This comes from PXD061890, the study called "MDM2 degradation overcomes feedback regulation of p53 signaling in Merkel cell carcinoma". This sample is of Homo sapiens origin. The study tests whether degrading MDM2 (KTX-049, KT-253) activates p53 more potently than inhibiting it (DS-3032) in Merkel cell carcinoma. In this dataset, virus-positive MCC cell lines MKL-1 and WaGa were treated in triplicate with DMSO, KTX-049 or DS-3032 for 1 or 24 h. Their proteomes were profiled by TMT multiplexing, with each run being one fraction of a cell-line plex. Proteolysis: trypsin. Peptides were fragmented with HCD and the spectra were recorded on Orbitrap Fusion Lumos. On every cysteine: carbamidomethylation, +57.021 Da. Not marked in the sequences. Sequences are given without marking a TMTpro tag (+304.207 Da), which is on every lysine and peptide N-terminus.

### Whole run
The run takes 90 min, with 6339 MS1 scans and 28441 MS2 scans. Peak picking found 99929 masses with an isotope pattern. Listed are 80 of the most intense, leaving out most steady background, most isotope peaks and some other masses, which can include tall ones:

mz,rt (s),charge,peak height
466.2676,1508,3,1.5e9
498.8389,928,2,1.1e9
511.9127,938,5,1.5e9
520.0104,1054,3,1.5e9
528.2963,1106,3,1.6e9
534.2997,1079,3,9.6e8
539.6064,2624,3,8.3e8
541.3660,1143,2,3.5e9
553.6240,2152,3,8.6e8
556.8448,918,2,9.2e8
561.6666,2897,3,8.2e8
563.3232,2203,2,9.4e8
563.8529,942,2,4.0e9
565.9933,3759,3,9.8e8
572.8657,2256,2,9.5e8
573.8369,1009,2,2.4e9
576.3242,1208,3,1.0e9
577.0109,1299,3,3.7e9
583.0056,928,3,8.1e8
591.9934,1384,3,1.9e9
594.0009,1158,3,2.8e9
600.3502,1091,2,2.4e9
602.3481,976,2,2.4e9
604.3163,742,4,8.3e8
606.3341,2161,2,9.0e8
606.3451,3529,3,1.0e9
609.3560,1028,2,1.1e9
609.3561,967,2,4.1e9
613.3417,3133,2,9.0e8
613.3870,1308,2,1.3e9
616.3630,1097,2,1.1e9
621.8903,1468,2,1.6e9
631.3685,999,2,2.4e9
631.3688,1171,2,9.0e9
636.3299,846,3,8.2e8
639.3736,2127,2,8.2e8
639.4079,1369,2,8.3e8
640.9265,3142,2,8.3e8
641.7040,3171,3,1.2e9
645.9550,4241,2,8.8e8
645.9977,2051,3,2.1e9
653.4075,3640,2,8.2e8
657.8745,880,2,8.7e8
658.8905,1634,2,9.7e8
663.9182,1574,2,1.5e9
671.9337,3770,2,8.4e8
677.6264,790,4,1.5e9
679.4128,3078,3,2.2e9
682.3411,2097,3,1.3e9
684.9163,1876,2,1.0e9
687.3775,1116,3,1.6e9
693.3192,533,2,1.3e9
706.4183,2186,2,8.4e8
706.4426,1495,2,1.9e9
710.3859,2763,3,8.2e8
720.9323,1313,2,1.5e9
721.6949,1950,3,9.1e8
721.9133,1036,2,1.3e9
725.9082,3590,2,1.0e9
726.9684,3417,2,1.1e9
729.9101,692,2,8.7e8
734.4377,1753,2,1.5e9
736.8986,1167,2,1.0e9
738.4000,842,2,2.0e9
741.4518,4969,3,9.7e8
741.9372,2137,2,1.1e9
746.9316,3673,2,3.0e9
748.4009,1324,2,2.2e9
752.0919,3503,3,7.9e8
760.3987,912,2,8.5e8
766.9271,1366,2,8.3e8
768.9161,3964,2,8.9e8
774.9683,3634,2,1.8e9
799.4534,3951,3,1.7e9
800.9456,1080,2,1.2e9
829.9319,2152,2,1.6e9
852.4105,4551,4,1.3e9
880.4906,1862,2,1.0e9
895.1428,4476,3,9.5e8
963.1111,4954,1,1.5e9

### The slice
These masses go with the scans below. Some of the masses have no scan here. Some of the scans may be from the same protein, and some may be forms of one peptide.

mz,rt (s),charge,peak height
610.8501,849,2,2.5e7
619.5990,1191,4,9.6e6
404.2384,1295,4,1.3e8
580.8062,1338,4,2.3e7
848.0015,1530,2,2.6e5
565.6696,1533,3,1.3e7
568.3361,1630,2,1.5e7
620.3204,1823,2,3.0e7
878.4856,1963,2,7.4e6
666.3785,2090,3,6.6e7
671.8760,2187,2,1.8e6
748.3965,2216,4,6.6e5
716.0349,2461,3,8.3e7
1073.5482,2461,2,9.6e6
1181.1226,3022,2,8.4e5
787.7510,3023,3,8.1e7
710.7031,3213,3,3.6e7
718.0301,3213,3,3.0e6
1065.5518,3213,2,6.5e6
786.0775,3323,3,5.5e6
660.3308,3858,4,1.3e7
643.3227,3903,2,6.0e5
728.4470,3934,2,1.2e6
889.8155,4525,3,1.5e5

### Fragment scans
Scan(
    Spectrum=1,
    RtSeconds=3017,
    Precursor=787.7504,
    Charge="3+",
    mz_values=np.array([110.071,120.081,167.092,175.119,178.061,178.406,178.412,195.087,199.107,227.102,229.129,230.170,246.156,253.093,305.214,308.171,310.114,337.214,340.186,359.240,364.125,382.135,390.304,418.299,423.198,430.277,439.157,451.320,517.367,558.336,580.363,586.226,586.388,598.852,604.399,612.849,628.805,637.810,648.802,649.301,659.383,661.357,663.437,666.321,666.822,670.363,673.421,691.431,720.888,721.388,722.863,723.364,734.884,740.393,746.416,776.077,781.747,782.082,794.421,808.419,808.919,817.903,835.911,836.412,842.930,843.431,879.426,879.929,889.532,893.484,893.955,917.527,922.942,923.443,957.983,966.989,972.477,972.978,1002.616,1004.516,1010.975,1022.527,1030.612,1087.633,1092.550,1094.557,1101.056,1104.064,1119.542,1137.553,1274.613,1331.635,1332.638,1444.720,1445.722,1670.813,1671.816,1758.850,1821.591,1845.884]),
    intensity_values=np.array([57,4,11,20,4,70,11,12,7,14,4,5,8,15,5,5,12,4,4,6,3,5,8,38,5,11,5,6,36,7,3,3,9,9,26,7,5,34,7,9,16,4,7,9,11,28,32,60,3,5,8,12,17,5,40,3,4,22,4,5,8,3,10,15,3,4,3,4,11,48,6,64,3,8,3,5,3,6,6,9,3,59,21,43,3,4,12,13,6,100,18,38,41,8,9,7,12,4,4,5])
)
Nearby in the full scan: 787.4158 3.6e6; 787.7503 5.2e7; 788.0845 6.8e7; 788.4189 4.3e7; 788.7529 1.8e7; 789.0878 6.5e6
Possible sequences:
#1 LVSSPELGHDEFSTQALAR (0.99)
Source protein: Spectrin beta chain, non-erythrocytic 2 (SPTBN2, O15020)
Peak identities:
- immonium H, 110.071
- immonium F, 120.081
- internal-GH-28, 167.092
- y1, 175.119
- internal-GH, 195.087
- internal-PE-28, 199.107
- internal-PE, 227.102
- y2-17, 229.129
- y2, 246.156
- internal-HD, 253.093
- tag ion, 305.214
- internal-LGH, 308.171
- internal-GHD, 310.114
- internal-PEL, 340.186
- y3, 359.240
- internal-HDE-18, 364.125
- internal-HDE, 382.135
- a1, 390.304
- b1, 418.299
- internal-LGHD, 423.198
- y4, 430.277
- internal-GHDE, 439.157
- b2, 517.367
- y5, 558.336
- b3-18, 586.388
- b3, 604.399
- b9^2, 612.849
- y11-18^2, 628.805
- y11^2, 637.810
- y6, 659.383
- b10-18^2, 661.357
- a4, 663.437
- y12^2, 666.321
- y12^2 13C, 666.822
- b10^2, 670.363
- b4-18, 673.421
- b4, 691.431
- y13^2, 722.863
- y13^2 13C, 723.364
- b11^2, 734.884
- y7, 746.416
- p-18^3, 781.747
- p-17^3, 782.082
- b12^2, 808.419
- b12^2 13C, 808.919
- y15^2, 835.911
- y15^2 13C, 836.412
- b13-18^2, 842.930
- b13-18^2 13C, 843.431
- y16^2, 879.426
- y16^2 13C, 879.929
- a6, 889.532
- y8, 893.484
- b6, 917.527
- y17^2, 922.942
- b15-17^2, 957.983
- y18^2, 972.477
- y18^2 13C, 972.978
- a7, 1002.616
- y9-18, 1004.516
- y9, 1022.527
- b7, 1030.612
- b8, 1087.633
- y10-18, 1119.542
- y10, 1137.553
- y11, 1274.613
- y12, 1331.635
- y12 13C, 1332.638
- y13, 1444.720
- y13 13C, 1445.722
- y15, 1670.813
- y15 13C, 1671.816

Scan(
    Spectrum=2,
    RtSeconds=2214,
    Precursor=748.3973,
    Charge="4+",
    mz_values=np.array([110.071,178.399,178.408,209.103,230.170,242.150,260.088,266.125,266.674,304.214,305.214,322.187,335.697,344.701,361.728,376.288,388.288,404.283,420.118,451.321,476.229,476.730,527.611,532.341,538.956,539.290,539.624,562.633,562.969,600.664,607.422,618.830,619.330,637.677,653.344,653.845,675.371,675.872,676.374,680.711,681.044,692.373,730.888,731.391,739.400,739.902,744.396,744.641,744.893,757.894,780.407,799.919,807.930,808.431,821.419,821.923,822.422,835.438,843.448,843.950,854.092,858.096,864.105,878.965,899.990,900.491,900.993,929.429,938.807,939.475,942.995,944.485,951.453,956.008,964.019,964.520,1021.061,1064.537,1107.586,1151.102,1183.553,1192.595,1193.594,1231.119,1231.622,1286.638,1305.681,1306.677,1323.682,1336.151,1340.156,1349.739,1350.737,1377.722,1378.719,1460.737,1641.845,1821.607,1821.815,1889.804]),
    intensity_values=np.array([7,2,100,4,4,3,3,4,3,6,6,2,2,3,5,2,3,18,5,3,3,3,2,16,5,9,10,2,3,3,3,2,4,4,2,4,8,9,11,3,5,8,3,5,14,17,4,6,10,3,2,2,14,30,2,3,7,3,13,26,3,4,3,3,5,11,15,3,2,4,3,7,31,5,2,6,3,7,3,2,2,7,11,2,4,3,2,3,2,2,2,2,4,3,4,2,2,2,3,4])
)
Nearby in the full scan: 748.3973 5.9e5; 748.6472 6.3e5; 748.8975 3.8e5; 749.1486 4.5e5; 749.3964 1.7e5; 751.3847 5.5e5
Possible sequences:
#1 VQCSGDLQLAHQLQQEEDRK (0.99)
Source protein: Zinc finger-containing ubiquitin peptidase 1 (ZUP1, Q96AP4)
Peak identities:
- immonium H, 110.071
- internal-SGD, 260.088
- y2^2, 304.214
- tag ion, 305.214
- internal-LAH, 322.187
- y3^2, 361.728
- a1, 376.288
- b1, 404.283
- internal-CSGD, 420.118
- y1, 451.321
- b2, 532.341
- y10^3, 538.956
- y10^3 13C, 539.290
- y10^3 13C2, 539.624
- y11^3, 562.633
- y11^3 13C, 562.969
- y2, 607.422
- y7^2, 618.830
- y8^2, 675.371
- y8^2 13C, 675.872
- y8^2 13C2, 676.374
- y14^3, 680.711
- y14^3 13C, 681.044
- b3, 692.373
- y9-17^2, 730.888
- y9-17^2 13C, 731.391
- y9^2, 739.400
- y9^2 13C, 739.902
- y10^2, 807.930
- b12^2, 821.419
- b12^2 13C, 821.923
- b12^2 13C2, 822.422
- y11^2, 843.448
- y11^2 13C, 843.950
- y12^2, 899.990
- y12^2 13C, 900.491
- y12^2 13C2, 900.993
- b6, 951.453
- y13^2, 964.019
- b7, 1064.537
- b8, 1192.595
- b9, 1305.681
- y8, 1349.739
- y8 13C, 1350.737
- b12, 1641.845

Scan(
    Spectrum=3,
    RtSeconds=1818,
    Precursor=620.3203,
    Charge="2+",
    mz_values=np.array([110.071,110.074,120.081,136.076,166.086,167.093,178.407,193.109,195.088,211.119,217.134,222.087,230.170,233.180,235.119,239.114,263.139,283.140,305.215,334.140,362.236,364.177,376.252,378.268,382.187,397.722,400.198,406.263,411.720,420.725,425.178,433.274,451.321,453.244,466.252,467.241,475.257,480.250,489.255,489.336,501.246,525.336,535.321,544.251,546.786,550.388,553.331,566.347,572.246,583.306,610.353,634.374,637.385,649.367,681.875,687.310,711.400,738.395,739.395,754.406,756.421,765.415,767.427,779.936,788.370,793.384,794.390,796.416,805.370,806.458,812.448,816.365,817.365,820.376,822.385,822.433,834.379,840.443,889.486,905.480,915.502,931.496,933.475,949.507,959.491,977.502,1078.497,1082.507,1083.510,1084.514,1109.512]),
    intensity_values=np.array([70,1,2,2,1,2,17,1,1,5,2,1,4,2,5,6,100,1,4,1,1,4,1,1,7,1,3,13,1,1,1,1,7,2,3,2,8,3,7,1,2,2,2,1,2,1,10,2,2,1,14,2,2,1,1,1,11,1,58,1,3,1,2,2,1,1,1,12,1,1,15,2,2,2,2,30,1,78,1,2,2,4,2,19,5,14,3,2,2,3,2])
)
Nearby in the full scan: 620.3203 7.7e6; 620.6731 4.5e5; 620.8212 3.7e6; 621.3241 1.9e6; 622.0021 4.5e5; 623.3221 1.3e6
Possible sequences:
#1 TFGETHPF (0.99)
Source protein: Leukotriene A-4 hydrolase (LTA4H, P09960)
Peak identities:
- immonium H, 110.071
- immonium F, 120.081
- y1, 166.086
- internal-TH-28, 211.119
- internal-HP, 235.119
- internal-TH, 239.114
- y2, 263.139
- tag ion, 305.215
- internal-FGE, 334.140
- a1, 378.268
- y3-18, 382.187
- y3, 400.198
- b1, 406.263
- internal-GETH, 425.178
- b6-18^2, 480.250
- b6^2, 489.255
- y4, 501.246
- a2, 525.336
- b2-18, 535.321
- b2, 553.331
- b3, 610.353
- y6, 687.310
- a4, 711.400
- b4, 739.395
- a5, 812.448
- y7-18, 816.365
- b5-18, 822.433
- y7, 834.379
- b5, 840.443
- a6, 949.507
- b6-18, 959.491
- b6, 977.502

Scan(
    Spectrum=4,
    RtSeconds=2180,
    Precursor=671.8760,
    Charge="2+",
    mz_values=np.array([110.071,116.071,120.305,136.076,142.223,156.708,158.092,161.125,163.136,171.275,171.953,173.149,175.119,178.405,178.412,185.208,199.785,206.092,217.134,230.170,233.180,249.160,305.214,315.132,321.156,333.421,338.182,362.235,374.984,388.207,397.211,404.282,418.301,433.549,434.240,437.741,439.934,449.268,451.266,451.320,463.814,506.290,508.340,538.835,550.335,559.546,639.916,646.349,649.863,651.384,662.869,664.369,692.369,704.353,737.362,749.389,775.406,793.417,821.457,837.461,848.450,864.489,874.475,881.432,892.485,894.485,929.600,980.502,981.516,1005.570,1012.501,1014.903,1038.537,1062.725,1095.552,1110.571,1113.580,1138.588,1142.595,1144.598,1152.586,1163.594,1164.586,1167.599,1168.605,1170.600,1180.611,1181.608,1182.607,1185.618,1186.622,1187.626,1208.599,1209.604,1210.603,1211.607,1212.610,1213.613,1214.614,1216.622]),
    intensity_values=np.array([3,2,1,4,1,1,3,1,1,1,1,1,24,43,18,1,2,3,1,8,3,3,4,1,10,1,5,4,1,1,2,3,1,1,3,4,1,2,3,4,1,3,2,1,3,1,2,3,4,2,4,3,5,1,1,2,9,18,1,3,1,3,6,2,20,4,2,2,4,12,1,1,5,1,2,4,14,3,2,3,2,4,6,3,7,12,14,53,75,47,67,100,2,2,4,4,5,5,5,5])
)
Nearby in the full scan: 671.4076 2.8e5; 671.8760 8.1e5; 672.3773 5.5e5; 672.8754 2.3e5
Possible sequences:
#1 GSGWTVIYR (0.99)
Source protein: Teneurin-3 (TENM3, Q9P273)
Peak identities:
- immonium Y, 136.076
- y1-17, 158.092
- y1, 175.119
- tag ion, 305.214
- y2-17, 321.156
- y2, 338.182
- b1, 362.235
- y3-17, 434.240
- b2, 449.268
- y3, 451.266
- b3, 506.290
- y4, 550.335
- y5, 651.384
- p-18^2, 662.869
- a4, 664.369
- b4, 692.369
- b5-18, 775.406
- b5, 793.417
- y6, 837.461
- a6, 864.489
- b6-18, 874.475
- b6, 892.485
- y7, 894.485
- y8, 981.516
- b7, 1005.570

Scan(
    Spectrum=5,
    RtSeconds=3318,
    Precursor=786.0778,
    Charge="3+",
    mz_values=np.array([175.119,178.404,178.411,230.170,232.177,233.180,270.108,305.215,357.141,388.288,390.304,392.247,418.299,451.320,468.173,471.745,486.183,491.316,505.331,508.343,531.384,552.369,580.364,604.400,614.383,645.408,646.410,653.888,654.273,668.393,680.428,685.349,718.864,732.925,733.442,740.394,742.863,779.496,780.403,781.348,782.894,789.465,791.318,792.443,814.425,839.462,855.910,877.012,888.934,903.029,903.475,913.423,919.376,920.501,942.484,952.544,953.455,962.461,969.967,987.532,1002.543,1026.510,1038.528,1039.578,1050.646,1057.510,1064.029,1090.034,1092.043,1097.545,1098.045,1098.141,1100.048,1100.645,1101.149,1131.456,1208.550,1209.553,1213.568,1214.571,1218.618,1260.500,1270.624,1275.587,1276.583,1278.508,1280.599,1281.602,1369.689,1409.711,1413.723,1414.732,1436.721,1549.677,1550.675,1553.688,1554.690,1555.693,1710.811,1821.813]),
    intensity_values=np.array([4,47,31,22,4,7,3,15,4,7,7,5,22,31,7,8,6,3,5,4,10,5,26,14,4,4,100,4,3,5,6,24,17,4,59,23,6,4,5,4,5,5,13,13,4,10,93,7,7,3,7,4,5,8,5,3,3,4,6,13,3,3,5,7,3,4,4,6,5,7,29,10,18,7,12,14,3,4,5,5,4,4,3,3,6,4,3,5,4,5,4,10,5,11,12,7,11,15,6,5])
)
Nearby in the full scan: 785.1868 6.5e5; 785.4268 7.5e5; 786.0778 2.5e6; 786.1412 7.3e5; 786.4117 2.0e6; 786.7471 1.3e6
Possible sequences:
#1 LLDPEDVNVDQPDEK with a sodium ion in place of a proton (+21.982 Da) (unlocalised) (0.90)
Source protein: Spectrin beta chain, non-erythrocytic 2 (SPTBN2, O15020)
Peak identities:
- tag ion, 305.215
- a1, 390.304
- b1, 418.299
- y1, 451.320
- b2, 531.384
- y2, 580.364
- b3, 646.410
- y9^2, 685.349
- y10^2, 742.863
- p-17^3, 780.403
- y4, 792.443
- y12^2, 855.910
- y5-17, 903.475
- y13^2, 913.423
- y5, 920.501
- y14^2, 969.967
- b6, 987.532
- y6, 1057.510
- y8, 1270.624
- y9, 1369.689
- b10, 1436.721
- y12, 1710.811

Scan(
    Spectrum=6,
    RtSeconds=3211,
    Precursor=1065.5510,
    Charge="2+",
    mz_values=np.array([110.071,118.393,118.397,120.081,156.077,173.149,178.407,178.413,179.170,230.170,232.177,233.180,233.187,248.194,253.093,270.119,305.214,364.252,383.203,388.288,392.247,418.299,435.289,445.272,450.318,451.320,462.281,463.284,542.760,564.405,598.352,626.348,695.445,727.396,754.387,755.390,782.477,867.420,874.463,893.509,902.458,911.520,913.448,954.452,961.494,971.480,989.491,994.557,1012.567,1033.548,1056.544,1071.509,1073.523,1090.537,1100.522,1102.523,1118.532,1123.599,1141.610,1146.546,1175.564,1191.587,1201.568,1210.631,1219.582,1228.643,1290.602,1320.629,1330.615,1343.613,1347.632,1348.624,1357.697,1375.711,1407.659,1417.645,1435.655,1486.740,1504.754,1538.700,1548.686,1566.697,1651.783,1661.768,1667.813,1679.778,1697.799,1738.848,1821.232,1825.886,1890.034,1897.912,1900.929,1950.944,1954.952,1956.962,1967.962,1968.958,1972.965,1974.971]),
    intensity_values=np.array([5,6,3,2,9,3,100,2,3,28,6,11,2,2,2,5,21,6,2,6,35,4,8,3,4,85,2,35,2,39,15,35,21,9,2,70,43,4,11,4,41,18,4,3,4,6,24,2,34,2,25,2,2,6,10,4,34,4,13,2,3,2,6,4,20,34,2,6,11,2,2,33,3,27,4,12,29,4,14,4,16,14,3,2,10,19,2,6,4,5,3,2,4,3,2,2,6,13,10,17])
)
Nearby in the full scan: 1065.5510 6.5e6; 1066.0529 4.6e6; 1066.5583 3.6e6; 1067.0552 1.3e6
Possible sequences:
#1 SAYEFSETESMLK (0.99)
Source protein: Leukotriene A-4 hydrolase (LTA4H, P09960)
Peak identities:
- immonium F, 120.081
- tag ion, 305.214
- a1, 364.252
- b1, 392.247
- a2, 435.289
- b2-18, 445.272
- y1, 451.320
- b2, 463.284
- y2, 564.405
- a3, 598.352
- b3, 626.348
- y3, 695.445
- a4, 727.396
- b4, 755.390
- y4, 782.477
- a5, 874.463
- y5-18, 893.509
- b5, 902.458
- y5, 911.520
- a6, 961.494
- b6-18, 971.480
- b6, 989.491
- y6-18, 994.557
- y6, 1012.567
- p-18^2, 1056.544
- a7, 1090.537
- b7-18, 1100.522
- b7, 1118.532
- y7-18, 1123.599
- y7, 1141.610
- a8, 1191.587
- b8-18, 1201.568
- y8-18, 1210.631
- b8, 1219.582
- y8, 1228.643
- a9, 1320.629
- b9-18, 1330.615
- b9, 1348.624
- y9-18, 1357.697
- y9, 1375.711
- a10, 1407.659
- b10-18, 1417.645
- b10, 1435.655
- y10-18, 1486.740
- y10, 1504.754
- a11, 1538.700
- b11-18, 1548.686
- b11, 1566.697
- a12, 1651.783
- b12-18, 1661.768
- y11, 1667.813
- b12, 1679.778
- y12, 1738.848

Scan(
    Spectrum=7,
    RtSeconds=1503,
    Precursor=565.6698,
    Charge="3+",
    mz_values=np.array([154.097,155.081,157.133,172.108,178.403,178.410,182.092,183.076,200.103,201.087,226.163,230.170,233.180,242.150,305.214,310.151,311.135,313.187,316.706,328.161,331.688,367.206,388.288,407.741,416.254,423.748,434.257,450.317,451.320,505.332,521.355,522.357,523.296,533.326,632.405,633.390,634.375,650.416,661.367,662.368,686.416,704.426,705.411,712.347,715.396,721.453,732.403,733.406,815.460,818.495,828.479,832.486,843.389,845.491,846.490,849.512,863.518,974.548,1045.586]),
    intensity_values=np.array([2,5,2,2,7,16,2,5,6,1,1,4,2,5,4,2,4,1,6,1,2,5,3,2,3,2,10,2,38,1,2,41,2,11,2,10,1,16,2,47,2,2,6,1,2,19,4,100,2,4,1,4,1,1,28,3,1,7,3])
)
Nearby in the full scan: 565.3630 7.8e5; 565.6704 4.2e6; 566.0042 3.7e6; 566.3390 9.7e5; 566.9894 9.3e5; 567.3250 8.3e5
Possible sequences:
#1 EVEAIQAQAK (0.99)
Source protein: Spectrin beta chain, non-erythrocytic 2 (SPTBN2, O15020)
Peak identities:
- internal-QA-28, 172.108
- internal-EA-18, 183.076
- internal-QA, 200.103
- internal-EA, 201.087
- y1^2, 226.163
- internal-IQ, 242.150
- tag ion, 305.214
- internal-AIQ, 313.187
- internal-QAQ, 328.161
- b1, 434.257
- y1, 451.320
- a2, 505.332
- y2, 522.357
- b2, 533.326
- y3-18, 632.405
- y3-17, 633.390
- a3, 634.375
- y3, 650.416
- b3, 662.368
- y4-17, 704.426
- a4, 705.411
- b4-18, 715.396
- y4, 721.453
- b4, 733.406
- a5, 818.495
- b5-18, 828.479
- y5-17, 832.486
- b5, 846.490
- y5, 849.512
- b6, 974.548
- b7, 1045.586

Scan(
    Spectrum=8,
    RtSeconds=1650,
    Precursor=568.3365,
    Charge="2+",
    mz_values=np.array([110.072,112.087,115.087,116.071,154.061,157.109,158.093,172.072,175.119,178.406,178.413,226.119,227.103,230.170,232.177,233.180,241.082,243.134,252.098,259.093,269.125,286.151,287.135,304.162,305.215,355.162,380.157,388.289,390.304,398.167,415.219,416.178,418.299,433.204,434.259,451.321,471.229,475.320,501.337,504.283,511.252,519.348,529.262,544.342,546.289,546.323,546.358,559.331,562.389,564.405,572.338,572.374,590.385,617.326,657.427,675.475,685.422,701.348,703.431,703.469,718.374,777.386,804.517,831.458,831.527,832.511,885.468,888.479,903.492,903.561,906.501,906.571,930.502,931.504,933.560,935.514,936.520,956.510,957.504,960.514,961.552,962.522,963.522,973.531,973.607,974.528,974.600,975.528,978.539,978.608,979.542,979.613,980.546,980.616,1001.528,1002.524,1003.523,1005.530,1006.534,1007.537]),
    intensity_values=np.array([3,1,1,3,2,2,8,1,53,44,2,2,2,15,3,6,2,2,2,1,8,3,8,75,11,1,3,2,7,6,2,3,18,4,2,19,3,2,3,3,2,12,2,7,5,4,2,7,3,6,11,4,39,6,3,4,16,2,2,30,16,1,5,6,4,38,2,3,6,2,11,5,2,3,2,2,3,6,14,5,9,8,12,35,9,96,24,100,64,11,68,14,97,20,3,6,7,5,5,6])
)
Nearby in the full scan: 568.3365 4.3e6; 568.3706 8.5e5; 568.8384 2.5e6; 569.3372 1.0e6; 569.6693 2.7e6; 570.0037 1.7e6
Possible sequences:
#1 LTALEER (0.75)
#2 ITALEER (0.25)
Source protein: Spectrin beta chain, non-erythrocytic 2 (SPTBN2, O15020) (or a close relative)
Peak identities, assuming the first:
- immonium R-17, 112.087
- y1-18, 157.109
- y1-17, 158.093
- y1, 175.119
- y2-18, 286.151
- y2-17, 287.135
- y2, 304.162
- tag ion, 305.215
- a1, 390.304
- internal-TALE, 415.219
- y3-17, 416.178
- b1, 418.299
- y3, 433.204
- b2-18, 501.337
- b2, 519.348
- y4-17, 529.262
- y4, 546.289
- p-18^2, 559.331
- a3, 562.389
- b3-18, 572.374
- b3, 590.385
- y5, 617.326
- a4, 675.475
- y6-17, 701.348
- b4, 703.469
- y6, 718.374
- a5, 804.517
- b5, 832.511
- a6, 933.560
- b6, 961.552

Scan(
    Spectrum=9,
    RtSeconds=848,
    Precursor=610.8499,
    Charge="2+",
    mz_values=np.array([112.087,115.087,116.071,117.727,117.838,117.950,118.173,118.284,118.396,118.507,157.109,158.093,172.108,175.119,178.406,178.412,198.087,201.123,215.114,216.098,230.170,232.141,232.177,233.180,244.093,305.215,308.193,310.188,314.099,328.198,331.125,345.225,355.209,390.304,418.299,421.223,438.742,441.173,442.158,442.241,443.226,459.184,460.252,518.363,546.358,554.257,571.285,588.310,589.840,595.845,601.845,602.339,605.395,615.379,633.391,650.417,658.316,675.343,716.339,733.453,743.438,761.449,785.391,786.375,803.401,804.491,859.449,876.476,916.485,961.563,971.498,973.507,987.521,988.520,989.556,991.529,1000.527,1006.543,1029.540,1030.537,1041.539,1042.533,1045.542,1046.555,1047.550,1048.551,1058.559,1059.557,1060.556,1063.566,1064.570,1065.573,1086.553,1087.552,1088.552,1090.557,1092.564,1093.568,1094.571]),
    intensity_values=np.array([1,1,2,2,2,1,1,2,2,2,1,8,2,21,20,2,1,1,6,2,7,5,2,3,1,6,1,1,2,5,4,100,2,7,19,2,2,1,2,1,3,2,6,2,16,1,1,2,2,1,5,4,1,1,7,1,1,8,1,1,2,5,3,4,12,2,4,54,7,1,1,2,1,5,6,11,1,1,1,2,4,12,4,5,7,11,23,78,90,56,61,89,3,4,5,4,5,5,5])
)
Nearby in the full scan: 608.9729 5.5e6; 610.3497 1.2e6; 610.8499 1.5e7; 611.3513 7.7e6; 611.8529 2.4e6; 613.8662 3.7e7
Possible sequences:
#1 LQSQDLGR (0.99)
Source protein: Spectrin beta chain, non-erythrocytic 2 (SPTBN2, O15020)
Peak identities:
- immonium R-17, 112.087
- y1-18, 157.109
- y1-17, 158.093
- y1, 175.119
- y2-17, 215.114
- y2, 232.141
- tag ion, 305.215
- y3-17, 328.198
- internal-SQD, 331.125
- y3, 345.225
- a1, 390.304
- b1, 418.299
- y4-18, 442.241
- y4-17, 443.226
- internal-QSQD, 459.184
- y4, 460.252
- a2, 518.363
- b2, 546.358
- y5-17, 571.285
- y5, 588.310
- p-18^2, 601.845
- p-17^2, 602.339
- a3, 605.395
- b3-18, 615.379
- b3, 633.391
- y6-17, 658.316
- y6, 675.343
- a4, 733.453
- b4-18, 743.438
- b4, 761.449
- y7-18, 785.391
- y7-17, 786.375
- y7, 803.401
- b5-17, 859.449
- b5, 876.476
- a6, 961.563
- b6, 989.556

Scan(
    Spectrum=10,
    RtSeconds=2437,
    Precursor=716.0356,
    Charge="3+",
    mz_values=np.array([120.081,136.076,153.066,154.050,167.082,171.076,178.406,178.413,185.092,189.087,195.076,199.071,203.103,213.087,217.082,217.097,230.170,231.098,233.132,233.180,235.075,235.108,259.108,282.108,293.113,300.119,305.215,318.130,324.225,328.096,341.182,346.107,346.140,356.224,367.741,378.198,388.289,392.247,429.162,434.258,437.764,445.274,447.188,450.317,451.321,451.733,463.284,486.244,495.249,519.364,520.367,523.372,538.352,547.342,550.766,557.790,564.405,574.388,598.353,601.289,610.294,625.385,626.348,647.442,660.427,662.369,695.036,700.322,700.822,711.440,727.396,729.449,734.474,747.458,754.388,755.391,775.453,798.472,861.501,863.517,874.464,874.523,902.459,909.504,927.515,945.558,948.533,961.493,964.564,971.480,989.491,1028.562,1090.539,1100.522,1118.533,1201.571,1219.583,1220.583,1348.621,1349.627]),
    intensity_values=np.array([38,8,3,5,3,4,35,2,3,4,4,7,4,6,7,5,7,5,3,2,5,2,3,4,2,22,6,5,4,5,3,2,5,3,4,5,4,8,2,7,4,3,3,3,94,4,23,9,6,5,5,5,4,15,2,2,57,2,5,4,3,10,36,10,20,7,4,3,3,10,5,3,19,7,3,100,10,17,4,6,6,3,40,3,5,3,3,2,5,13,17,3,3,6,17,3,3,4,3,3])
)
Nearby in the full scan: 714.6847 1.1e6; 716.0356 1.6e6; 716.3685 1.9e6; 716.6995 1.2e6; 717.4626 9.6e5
Relative to scan 6, the neutral mass is about 16.00 Da heavier. Recurring here: that scan's b4, b5, b6, b7, b8, b9, y1 and y2. Shifted by that mass: scan 6's y3 to 711.440, y4 to 798.472, y5 to 927.515, y6 to 1028.562.
Possible sequences:
#1 SAYEFSETESM[Oxidation]LK (0.99)
Source protein: Leukotriene A-4 hydrolase (LTA4H, P09960)
Peak identities:
- immonium F, 120.081
- immonium Y, 136.076
- internal-SE-28, 189.087
- internal-SE-18, 199.071
- internal-ET-28, 203.103
- internal-ET-18, 213.087
- internal-SE, 217.082
- internal-ET, 231.098
- internal-SM[Oxidation], 235.075
- internal-AY, 235.108
- internal-YE, 293.113
- internal-SET-18, 300.119
- tag ion, 305.215
- internal-SET, 318.130
- y3-64^2, 324.225
- y3^2, 356.224
- b1, 392.247
- b2-18, 445.274
- y1, 451.321
- b2, 463.284
- y2, 564.405
- a3, 598.353
- b3, 626.348
- y3-64, 647.442
- y3, 711.440
- a4, 727.396
- y4-64, 734.474
- b4, 755.391
- y4, 798.472
- y5-64, 863.517
- a5, 874.464
- b5, 902.459
- y5-18, 909.504
- y5, 927.515
- a6, 961.493
- y6-64, 964.564
- b6-18, 971.480
- b6, 989.491
- y6, 1028.562
- a7, 1090.539
- b7-18, 1100.522
- b7, 1118.533
- b8-18, 1201.571
- b8, 1219.583
- b8 13C, 1220.583
- b9, 1348.621
- b9 13C, 1349.627

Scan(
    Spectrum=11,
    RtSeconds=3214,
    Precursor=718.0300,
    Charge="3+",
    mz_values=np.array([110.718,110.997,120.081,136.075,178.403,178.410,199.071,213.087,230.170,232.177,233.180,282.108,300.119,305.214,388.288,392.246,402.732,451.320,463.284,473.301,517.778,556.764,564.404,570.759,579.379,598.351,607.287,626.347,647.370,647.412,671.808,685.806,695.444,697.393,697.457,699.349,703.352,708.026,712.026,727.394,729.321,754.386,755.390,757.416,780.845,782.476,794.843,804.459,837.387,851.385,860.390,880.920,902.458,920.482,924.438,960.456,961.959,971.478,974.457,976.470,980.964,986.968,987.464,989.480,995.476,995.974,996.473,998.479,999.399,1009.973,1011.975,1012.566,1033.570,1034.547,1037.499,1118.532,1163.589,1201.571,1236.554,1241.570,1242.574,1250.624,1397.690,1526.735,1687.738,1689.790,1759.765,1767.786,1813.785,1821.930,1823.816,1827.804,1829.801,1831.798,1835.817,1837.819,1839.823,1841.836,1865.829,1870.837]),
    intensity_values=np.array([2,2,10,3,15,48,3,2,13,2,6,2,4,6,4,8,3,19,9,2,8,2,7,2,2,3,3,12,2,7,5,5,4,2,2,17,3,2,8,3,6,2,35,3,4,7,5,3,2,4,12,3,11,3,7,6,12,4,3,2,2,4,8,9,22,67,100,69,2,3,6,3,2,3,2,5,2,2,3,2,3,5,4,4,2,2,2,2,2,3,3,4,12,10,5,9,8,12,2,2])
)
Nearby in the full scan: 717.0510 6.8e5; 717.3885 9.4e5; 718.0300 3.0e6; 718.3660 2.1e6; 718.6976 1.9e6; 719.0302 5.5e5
Relative to scan 6, the neutral mass is about 21.98 Da heavier. The peaks in common include scan 6's b3, b4, b5, b7, y1, y2, y3 and y4. Shifted by that mass: scan 6's y6 to 1034.547, y7 to 1163.589, y8 to 1250.624, y9 to 1397.690, y10 to 1526.735.
Possible sequences:
#1 SAYEFSETESMLK plus a sodium ion in place of a proton (+21.982 Da), site not determined (0.90)
Source protein: Leukotriene A-4 hydrolase (LTA4H, P09960)
Peak identities:
- immonium F, 120.081
- immonium Y, 136.075
- tag ion, 305.214
- b1, 392.246
- y1, 451.320
- b2, 463.284
- y6^2, 517.778
- y2, 564.404
- a3, 598.351
- b3, 626.347
- y3, 695.444
- y9^2, 699.349
- p-18^3, 712.026
- a4, 727.394
- b4, 755.390
- y4, 782.476
- y12^2, 880.920
- b5, 902.458
- b6-18, 971.478
- y6, 1034.547
- b7, 1118.532
- y7, 1163.589
- b8-18, 1201.571
- y8, 1250.624
- y9, 1397.690
- y10, 1526.735
- y11, 1689.790

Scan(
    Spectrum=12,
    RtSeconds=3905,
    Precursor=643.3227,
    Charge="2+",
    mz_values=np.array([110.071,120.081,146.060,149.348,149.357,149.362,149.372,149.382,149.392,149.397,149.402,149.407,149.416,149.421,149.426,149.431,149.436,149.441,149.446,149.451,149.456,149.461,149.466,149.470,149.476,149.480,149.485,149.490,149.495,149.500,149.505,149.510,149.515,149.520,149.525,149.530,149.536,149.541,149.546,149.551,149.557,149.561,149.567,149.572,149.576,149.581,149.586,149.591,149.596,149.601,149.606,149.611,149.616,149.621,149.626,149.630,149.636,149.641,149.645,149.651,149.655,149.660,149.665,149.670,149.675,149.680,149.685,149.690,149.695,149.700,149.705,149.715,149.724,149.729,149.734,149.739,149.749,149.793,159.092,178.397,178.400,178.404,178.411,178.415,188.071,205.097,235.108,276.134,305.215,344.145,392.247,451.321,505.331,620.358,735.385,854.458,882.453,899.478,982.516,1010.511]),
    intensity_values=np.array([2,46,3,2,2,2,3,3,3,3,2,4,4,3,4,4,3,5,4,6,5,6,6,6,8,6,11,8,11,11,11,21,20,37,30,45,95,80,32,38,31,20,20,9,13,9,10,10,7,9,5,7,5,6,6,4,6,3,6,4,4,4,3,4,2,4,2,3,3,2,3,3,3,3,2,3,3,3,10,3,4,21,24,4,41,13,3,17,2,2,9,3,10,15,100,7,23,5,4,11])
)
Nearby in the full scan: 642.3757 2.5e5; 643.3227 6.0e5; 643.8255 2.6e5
Possible sequences:
#1 SLDDFQAW (0.99)
Source protein: Spectrin beta chain, non-erythrocytic 2 (SPTBN2, O15020)
Peak identities:
- immonium F, 120.081
- immonium W, 159.092
- y1, 205.097
- y2, 276.134
- tag ion, 305.215
- internal-LDD, 344.145
- b1, 392.247
- b2, 505.331
- b3, 620.358
- b4, 735.385
- a5, 854.458
- b5, 882.453
- a6, 982.516
- b6, 1010.511

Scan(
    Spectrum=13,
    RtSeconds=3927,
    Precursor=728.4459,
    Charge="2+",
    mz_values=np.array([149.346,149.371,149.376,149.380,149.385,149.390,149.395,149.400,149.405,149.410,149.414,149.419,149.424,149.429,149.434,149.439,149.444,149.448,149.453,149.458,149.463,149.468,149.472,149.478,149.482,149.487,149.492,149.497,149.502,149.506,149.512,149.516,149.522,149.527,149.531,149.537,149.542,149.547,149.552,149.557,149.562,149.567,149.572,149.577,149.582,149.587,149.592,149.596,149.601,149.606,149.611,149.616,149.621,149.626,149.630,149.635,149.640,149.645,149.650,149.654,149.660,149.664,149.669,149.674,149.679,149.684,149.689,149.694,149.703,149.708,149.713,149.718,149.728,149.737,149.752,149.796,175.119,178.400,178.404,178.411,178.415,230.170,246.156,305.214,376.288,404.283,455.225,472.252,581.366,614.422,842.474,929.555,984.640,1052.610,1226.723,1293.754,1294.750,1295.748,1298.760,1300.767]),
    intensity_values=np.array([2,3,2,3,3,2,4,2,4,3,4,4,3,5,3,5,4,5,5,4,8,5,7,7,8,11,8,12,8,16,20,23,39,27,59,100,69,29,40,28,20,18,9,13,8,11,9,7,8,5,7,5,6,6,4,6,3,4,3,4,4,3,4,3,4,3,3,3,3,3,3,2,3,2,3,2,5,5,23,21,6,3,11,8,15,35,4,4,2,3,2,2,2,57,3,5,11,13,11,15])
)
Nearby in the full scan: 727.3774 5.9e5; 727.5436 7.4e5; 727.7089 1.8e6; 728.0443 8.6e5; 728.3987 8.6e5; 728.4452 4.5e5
Possible sequences:
#1 VPLIGSLPEAR (0.90)
Source protein: Glutaminyl-peptide cyclotransferase-like protein (QPCTL, Q9NXS2)
Peak identities:
- y1, 175.119
- y2, 246.156
- tag ion, 305.214
- a1, 376.288
- b1, 404.283
- y4-17, 455.225
- y4, 472.252
- b3, 614.422
- y8, 842.474
- b7, 984.640
- y10, 1052.610

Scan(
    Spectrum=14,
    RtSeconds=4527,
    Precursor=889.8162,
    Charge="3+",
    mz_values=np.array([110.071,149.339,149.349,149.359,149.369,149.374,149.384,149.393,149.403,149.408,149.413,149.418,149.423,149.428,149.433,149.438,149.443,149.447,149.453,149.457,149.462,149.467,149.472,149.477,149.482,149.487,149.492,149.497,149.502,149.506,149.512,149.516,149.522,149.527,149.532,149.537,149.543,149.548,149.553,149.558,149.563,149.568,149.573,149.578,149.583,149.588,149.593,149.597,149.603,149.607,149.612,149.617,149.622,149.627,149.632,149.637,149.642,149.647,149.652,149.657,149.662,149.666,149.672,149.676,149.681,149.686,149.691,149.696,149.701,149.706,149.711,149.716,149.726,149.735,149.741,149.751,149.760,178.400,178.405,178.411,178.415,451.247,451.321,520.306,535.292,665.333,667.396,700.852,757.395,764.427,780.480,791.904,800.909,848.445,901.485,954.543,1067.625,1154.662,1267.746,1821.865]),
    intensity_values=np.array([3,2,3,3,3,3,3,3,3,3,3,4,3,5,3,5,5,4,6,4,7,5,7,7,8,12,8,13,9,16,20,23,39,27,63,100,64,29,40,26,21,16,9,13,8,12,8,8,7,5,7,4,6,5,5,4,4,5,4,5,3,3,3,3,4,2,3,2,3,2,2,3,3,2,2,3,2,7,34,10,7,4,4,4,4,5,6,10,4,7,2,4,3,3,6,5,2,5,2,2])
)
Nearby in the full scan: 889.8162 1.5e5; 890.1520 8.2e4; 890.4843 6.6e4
Possible sequences:
#1 AGSPFHPAMEALSLSSLSEK (0.90)
Source protein: Nucleolar pre-ribosomal-associated protein 1 (URB1, O60287)
Peak identities:
- immonium H, 110.071
- b6^2, 451.247
- y1, 451.321
- b3, 520.306
- b8^2, 535.292
- b10^2, 665.333
- y3, 667.396
- b11^2, 700.852
- b12^2, 757.395
- b5, 764.427
- y4, 780.480
- b13-18^2, 791.904
- b13^2, 800.909
- b14-18^2, 848.445
- b6, 901.485
- y6, 954.543
- y7, 1067.625
- y8, 1154.662
- y9, 1267.746

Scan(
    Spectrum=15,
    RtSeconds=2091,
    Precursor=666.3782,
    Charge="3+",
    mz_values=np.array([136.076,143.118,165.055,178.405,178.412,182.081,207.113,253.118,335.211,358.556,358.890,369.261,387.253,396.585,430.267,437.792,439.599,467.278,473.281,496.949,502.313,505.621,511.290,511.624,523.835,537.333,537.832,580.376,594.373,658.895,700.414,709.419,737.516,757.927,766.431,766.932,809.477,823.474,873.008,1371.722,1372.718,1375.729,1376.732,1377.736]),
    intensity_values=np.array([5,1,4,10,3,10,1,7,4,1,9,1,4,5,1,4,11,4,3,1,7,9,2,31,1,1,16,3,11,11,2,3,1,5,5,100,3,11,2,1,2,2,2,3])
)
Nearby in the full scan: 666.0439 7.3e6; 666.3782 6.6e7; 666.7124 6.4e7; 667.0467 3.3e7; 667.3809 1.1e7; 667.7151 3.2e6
Possible sequences:
#1 KHEAIETDIVAY (0.99)
Source protein: Spectrin beta chain, non-erythrocytic 2 (SPTBN2, O15020)
Peak identities:
- immonium Y, 136.076
- y1, 182.081
- y2, 253.118
- b1^2, 369.261
- b2^2, 437.792
- b3^2, 502.313
- b4^2, 537.832
- b5^2, 594.373
- b6^2, 658.895
- b7-18^2, 700.414
- b7^2, 709.419
- b1, 737.516
- b8-18^2, 757.927
- b8^2, 766.932
- b9^2, 823.474
- b10^2, 873.008

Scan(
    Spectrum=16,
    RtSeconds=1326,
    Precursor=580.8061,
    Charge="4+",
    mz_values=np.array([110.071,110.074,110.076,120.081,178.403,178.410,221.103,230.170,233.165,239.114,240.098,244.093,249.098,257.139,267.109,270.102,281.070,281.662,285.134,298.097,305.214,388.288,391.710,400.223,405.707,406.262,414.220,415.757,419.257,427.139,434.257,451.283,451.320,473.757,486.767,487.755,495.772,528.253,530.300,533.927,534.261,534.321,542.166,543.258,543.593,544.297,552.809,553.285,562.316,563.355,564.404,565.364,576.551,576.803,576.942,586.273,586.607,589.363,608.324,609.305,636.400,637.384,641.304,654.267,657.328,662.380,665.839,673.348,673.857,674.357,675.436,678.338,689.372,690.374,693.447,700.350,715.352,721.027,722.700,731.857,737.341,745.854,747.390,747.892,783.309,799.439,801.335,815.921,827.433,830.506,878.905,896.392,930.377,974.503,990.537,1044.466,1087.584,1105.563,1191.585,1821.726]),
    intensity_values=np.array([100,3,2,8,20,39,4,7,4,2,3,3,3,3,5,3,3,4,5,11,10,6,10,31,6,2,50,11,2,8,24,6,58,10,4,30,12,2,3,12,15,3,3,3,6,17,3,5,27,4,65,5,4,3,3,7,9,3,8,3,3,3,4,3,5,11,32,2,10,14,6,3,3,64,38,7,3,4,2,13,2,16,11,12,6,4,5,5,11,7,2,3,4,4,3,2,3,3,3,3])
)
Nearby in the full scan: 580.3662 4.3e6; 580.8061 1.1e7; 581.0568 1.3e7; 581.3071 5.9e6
Possible sequences:
#1 EQQHFLQDCHELK (0.99)
Source protein: Spectrin beta chain, non-erythrocytic 2 (SPTBN2, O15020)
Peak identities:
- immonium H, 110.071
- immonium F, 120.081
- internal-HE-28, 239.114
- internal-QD, 244.093
- internal-HE-18, 249.098
- internal-HF-28, 257.139
- internal-HE, 267.109
- internal-CH-28, 270.102
- internal-HF, 285.134
- internal-CH, 298.097
- tag ion, 305.214
- b4-17^2, 405.707
- a1, 406.262
- b4^2, 414.220
- y4^2, 415.757
- internal-CHE, 427.139
- b1, 434.257
- y1, 451.320
- y5-18^2, 486.767
- b5^2, 487.755
- y5^2, 495.772
- a2, 534.321
- internal-DCHE, 542.166
- b10^3, 543.258
- b10^3 13C, 543.593
- b6^2, 544.297
- y6^2, 553.285
- b2, 562.316
- y2, 564.404
- p-17^4, 576.551
- p-17^4 13C, 576.803
- b11^3, 586.273
- b11^3 13C, 586.607
- b7^2, 608.324
- b8-17^2, 657.328
- a3, 662.380
- b8^2, 665.839
- b3-17, 673.348
- y8^2, 673.857
- y8^2 13C, 674.357
- y3-18, 675.436
- b3, 690.374
- y3, 693.447
- b9-17^2, 737.341
- b9^2, 745.854
- y9^2, 747.390
- y9^2 13C, 747.892
- a4, 799.439
- y10^2, 815.921
- b4, 827.433
- y4, 830.506
- b11^2, 878.905
- b5, 974.503
- y5, 990.537
- b6, 1087.584
- y6, 1105.563

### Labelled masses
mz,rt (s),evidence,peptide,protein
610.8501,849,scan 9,LQSQDLGR,SPTBN2
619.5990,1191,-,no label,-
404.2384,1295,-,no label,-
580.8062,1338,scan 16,EQQHFLQDCHELK,SPTBN2
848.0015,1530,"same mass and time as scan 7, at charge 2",EVEAIQAQAK,SPTBN2
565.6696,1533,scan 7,EVEAIQAQAK,SPTBN2
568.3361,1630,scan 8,LTALEER (I or L uncertain),SPTBN2 (or a close relative)
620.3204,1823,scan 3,TFGETHPF,LTA4H
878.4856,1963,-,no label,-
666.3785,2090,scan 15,KHEAIETDIVAY,SPTBN2
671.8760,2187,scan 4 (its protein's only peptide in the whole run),GSGWTVIYR,TENM3 (rests on one peptide)
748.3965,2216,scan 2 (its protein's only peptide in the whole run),VQCSGDLQLAHQLQQEEDRK,ZUP1 (rests on one peptide)
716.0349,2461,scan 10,SAYEFSETESM[Oxidation]LK,LTA4H
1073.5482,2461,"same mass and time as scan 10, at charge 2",SAYEFSETESM[Oxidation]LK,LTA4H
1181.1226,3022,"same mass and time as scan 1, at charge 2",LVSSPELGHDEFSTQALAR,SPTBN2
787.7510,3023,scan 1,LVSSPELGHDEFSTQALAR,SPTBN2
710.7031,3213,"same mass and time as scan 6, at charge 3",SAYEFSETESMLK,LTA4H
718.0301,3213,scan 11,SAYEFSETESMLK with a sodium ion in place of a proton (+21.982 Da); the site is not settled,LTA4H
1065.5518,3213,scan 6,SAYEFSETESMLK,LTA4H
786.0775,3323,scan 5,"LLDPEDVNVDQPDEK, carrying a sodium ion in place of a proton (+21.982 Da) at an undetermined site",SPTBN2
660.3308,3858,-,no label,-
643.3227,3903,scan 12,SLDDFQAW,SPTBN2
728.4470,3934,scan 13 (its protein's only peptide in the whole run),VPLIGSLPEAR,QPCTL (rests on one peptide)
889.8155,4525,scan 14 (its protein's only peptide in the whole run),AGSPFHPAMEALSLSSLSEK,URB1 (rests on one peptide)

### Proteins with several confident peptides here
- Scans 1, 5, 7, 8, 9, 12, 15 and 16: 8 peptides of Spectrin beta chain, non-erythrocytic 2 (SPTBN2, O15020). These scans cover residues 253-267, 466-477, 554-561, 769-787, 1073-1080, 1279-1291, 1438-1447 and 2075-2081 of its 2390 residues. 1 of the peptides could also come from a close relative.
- Scans 3, 6, 10 and 11: 2 peptides of Leukotriene A-4 hydrolase (LTA4H, P09960). These scans cover residues 231-243 and 356-363 of its 611 residues.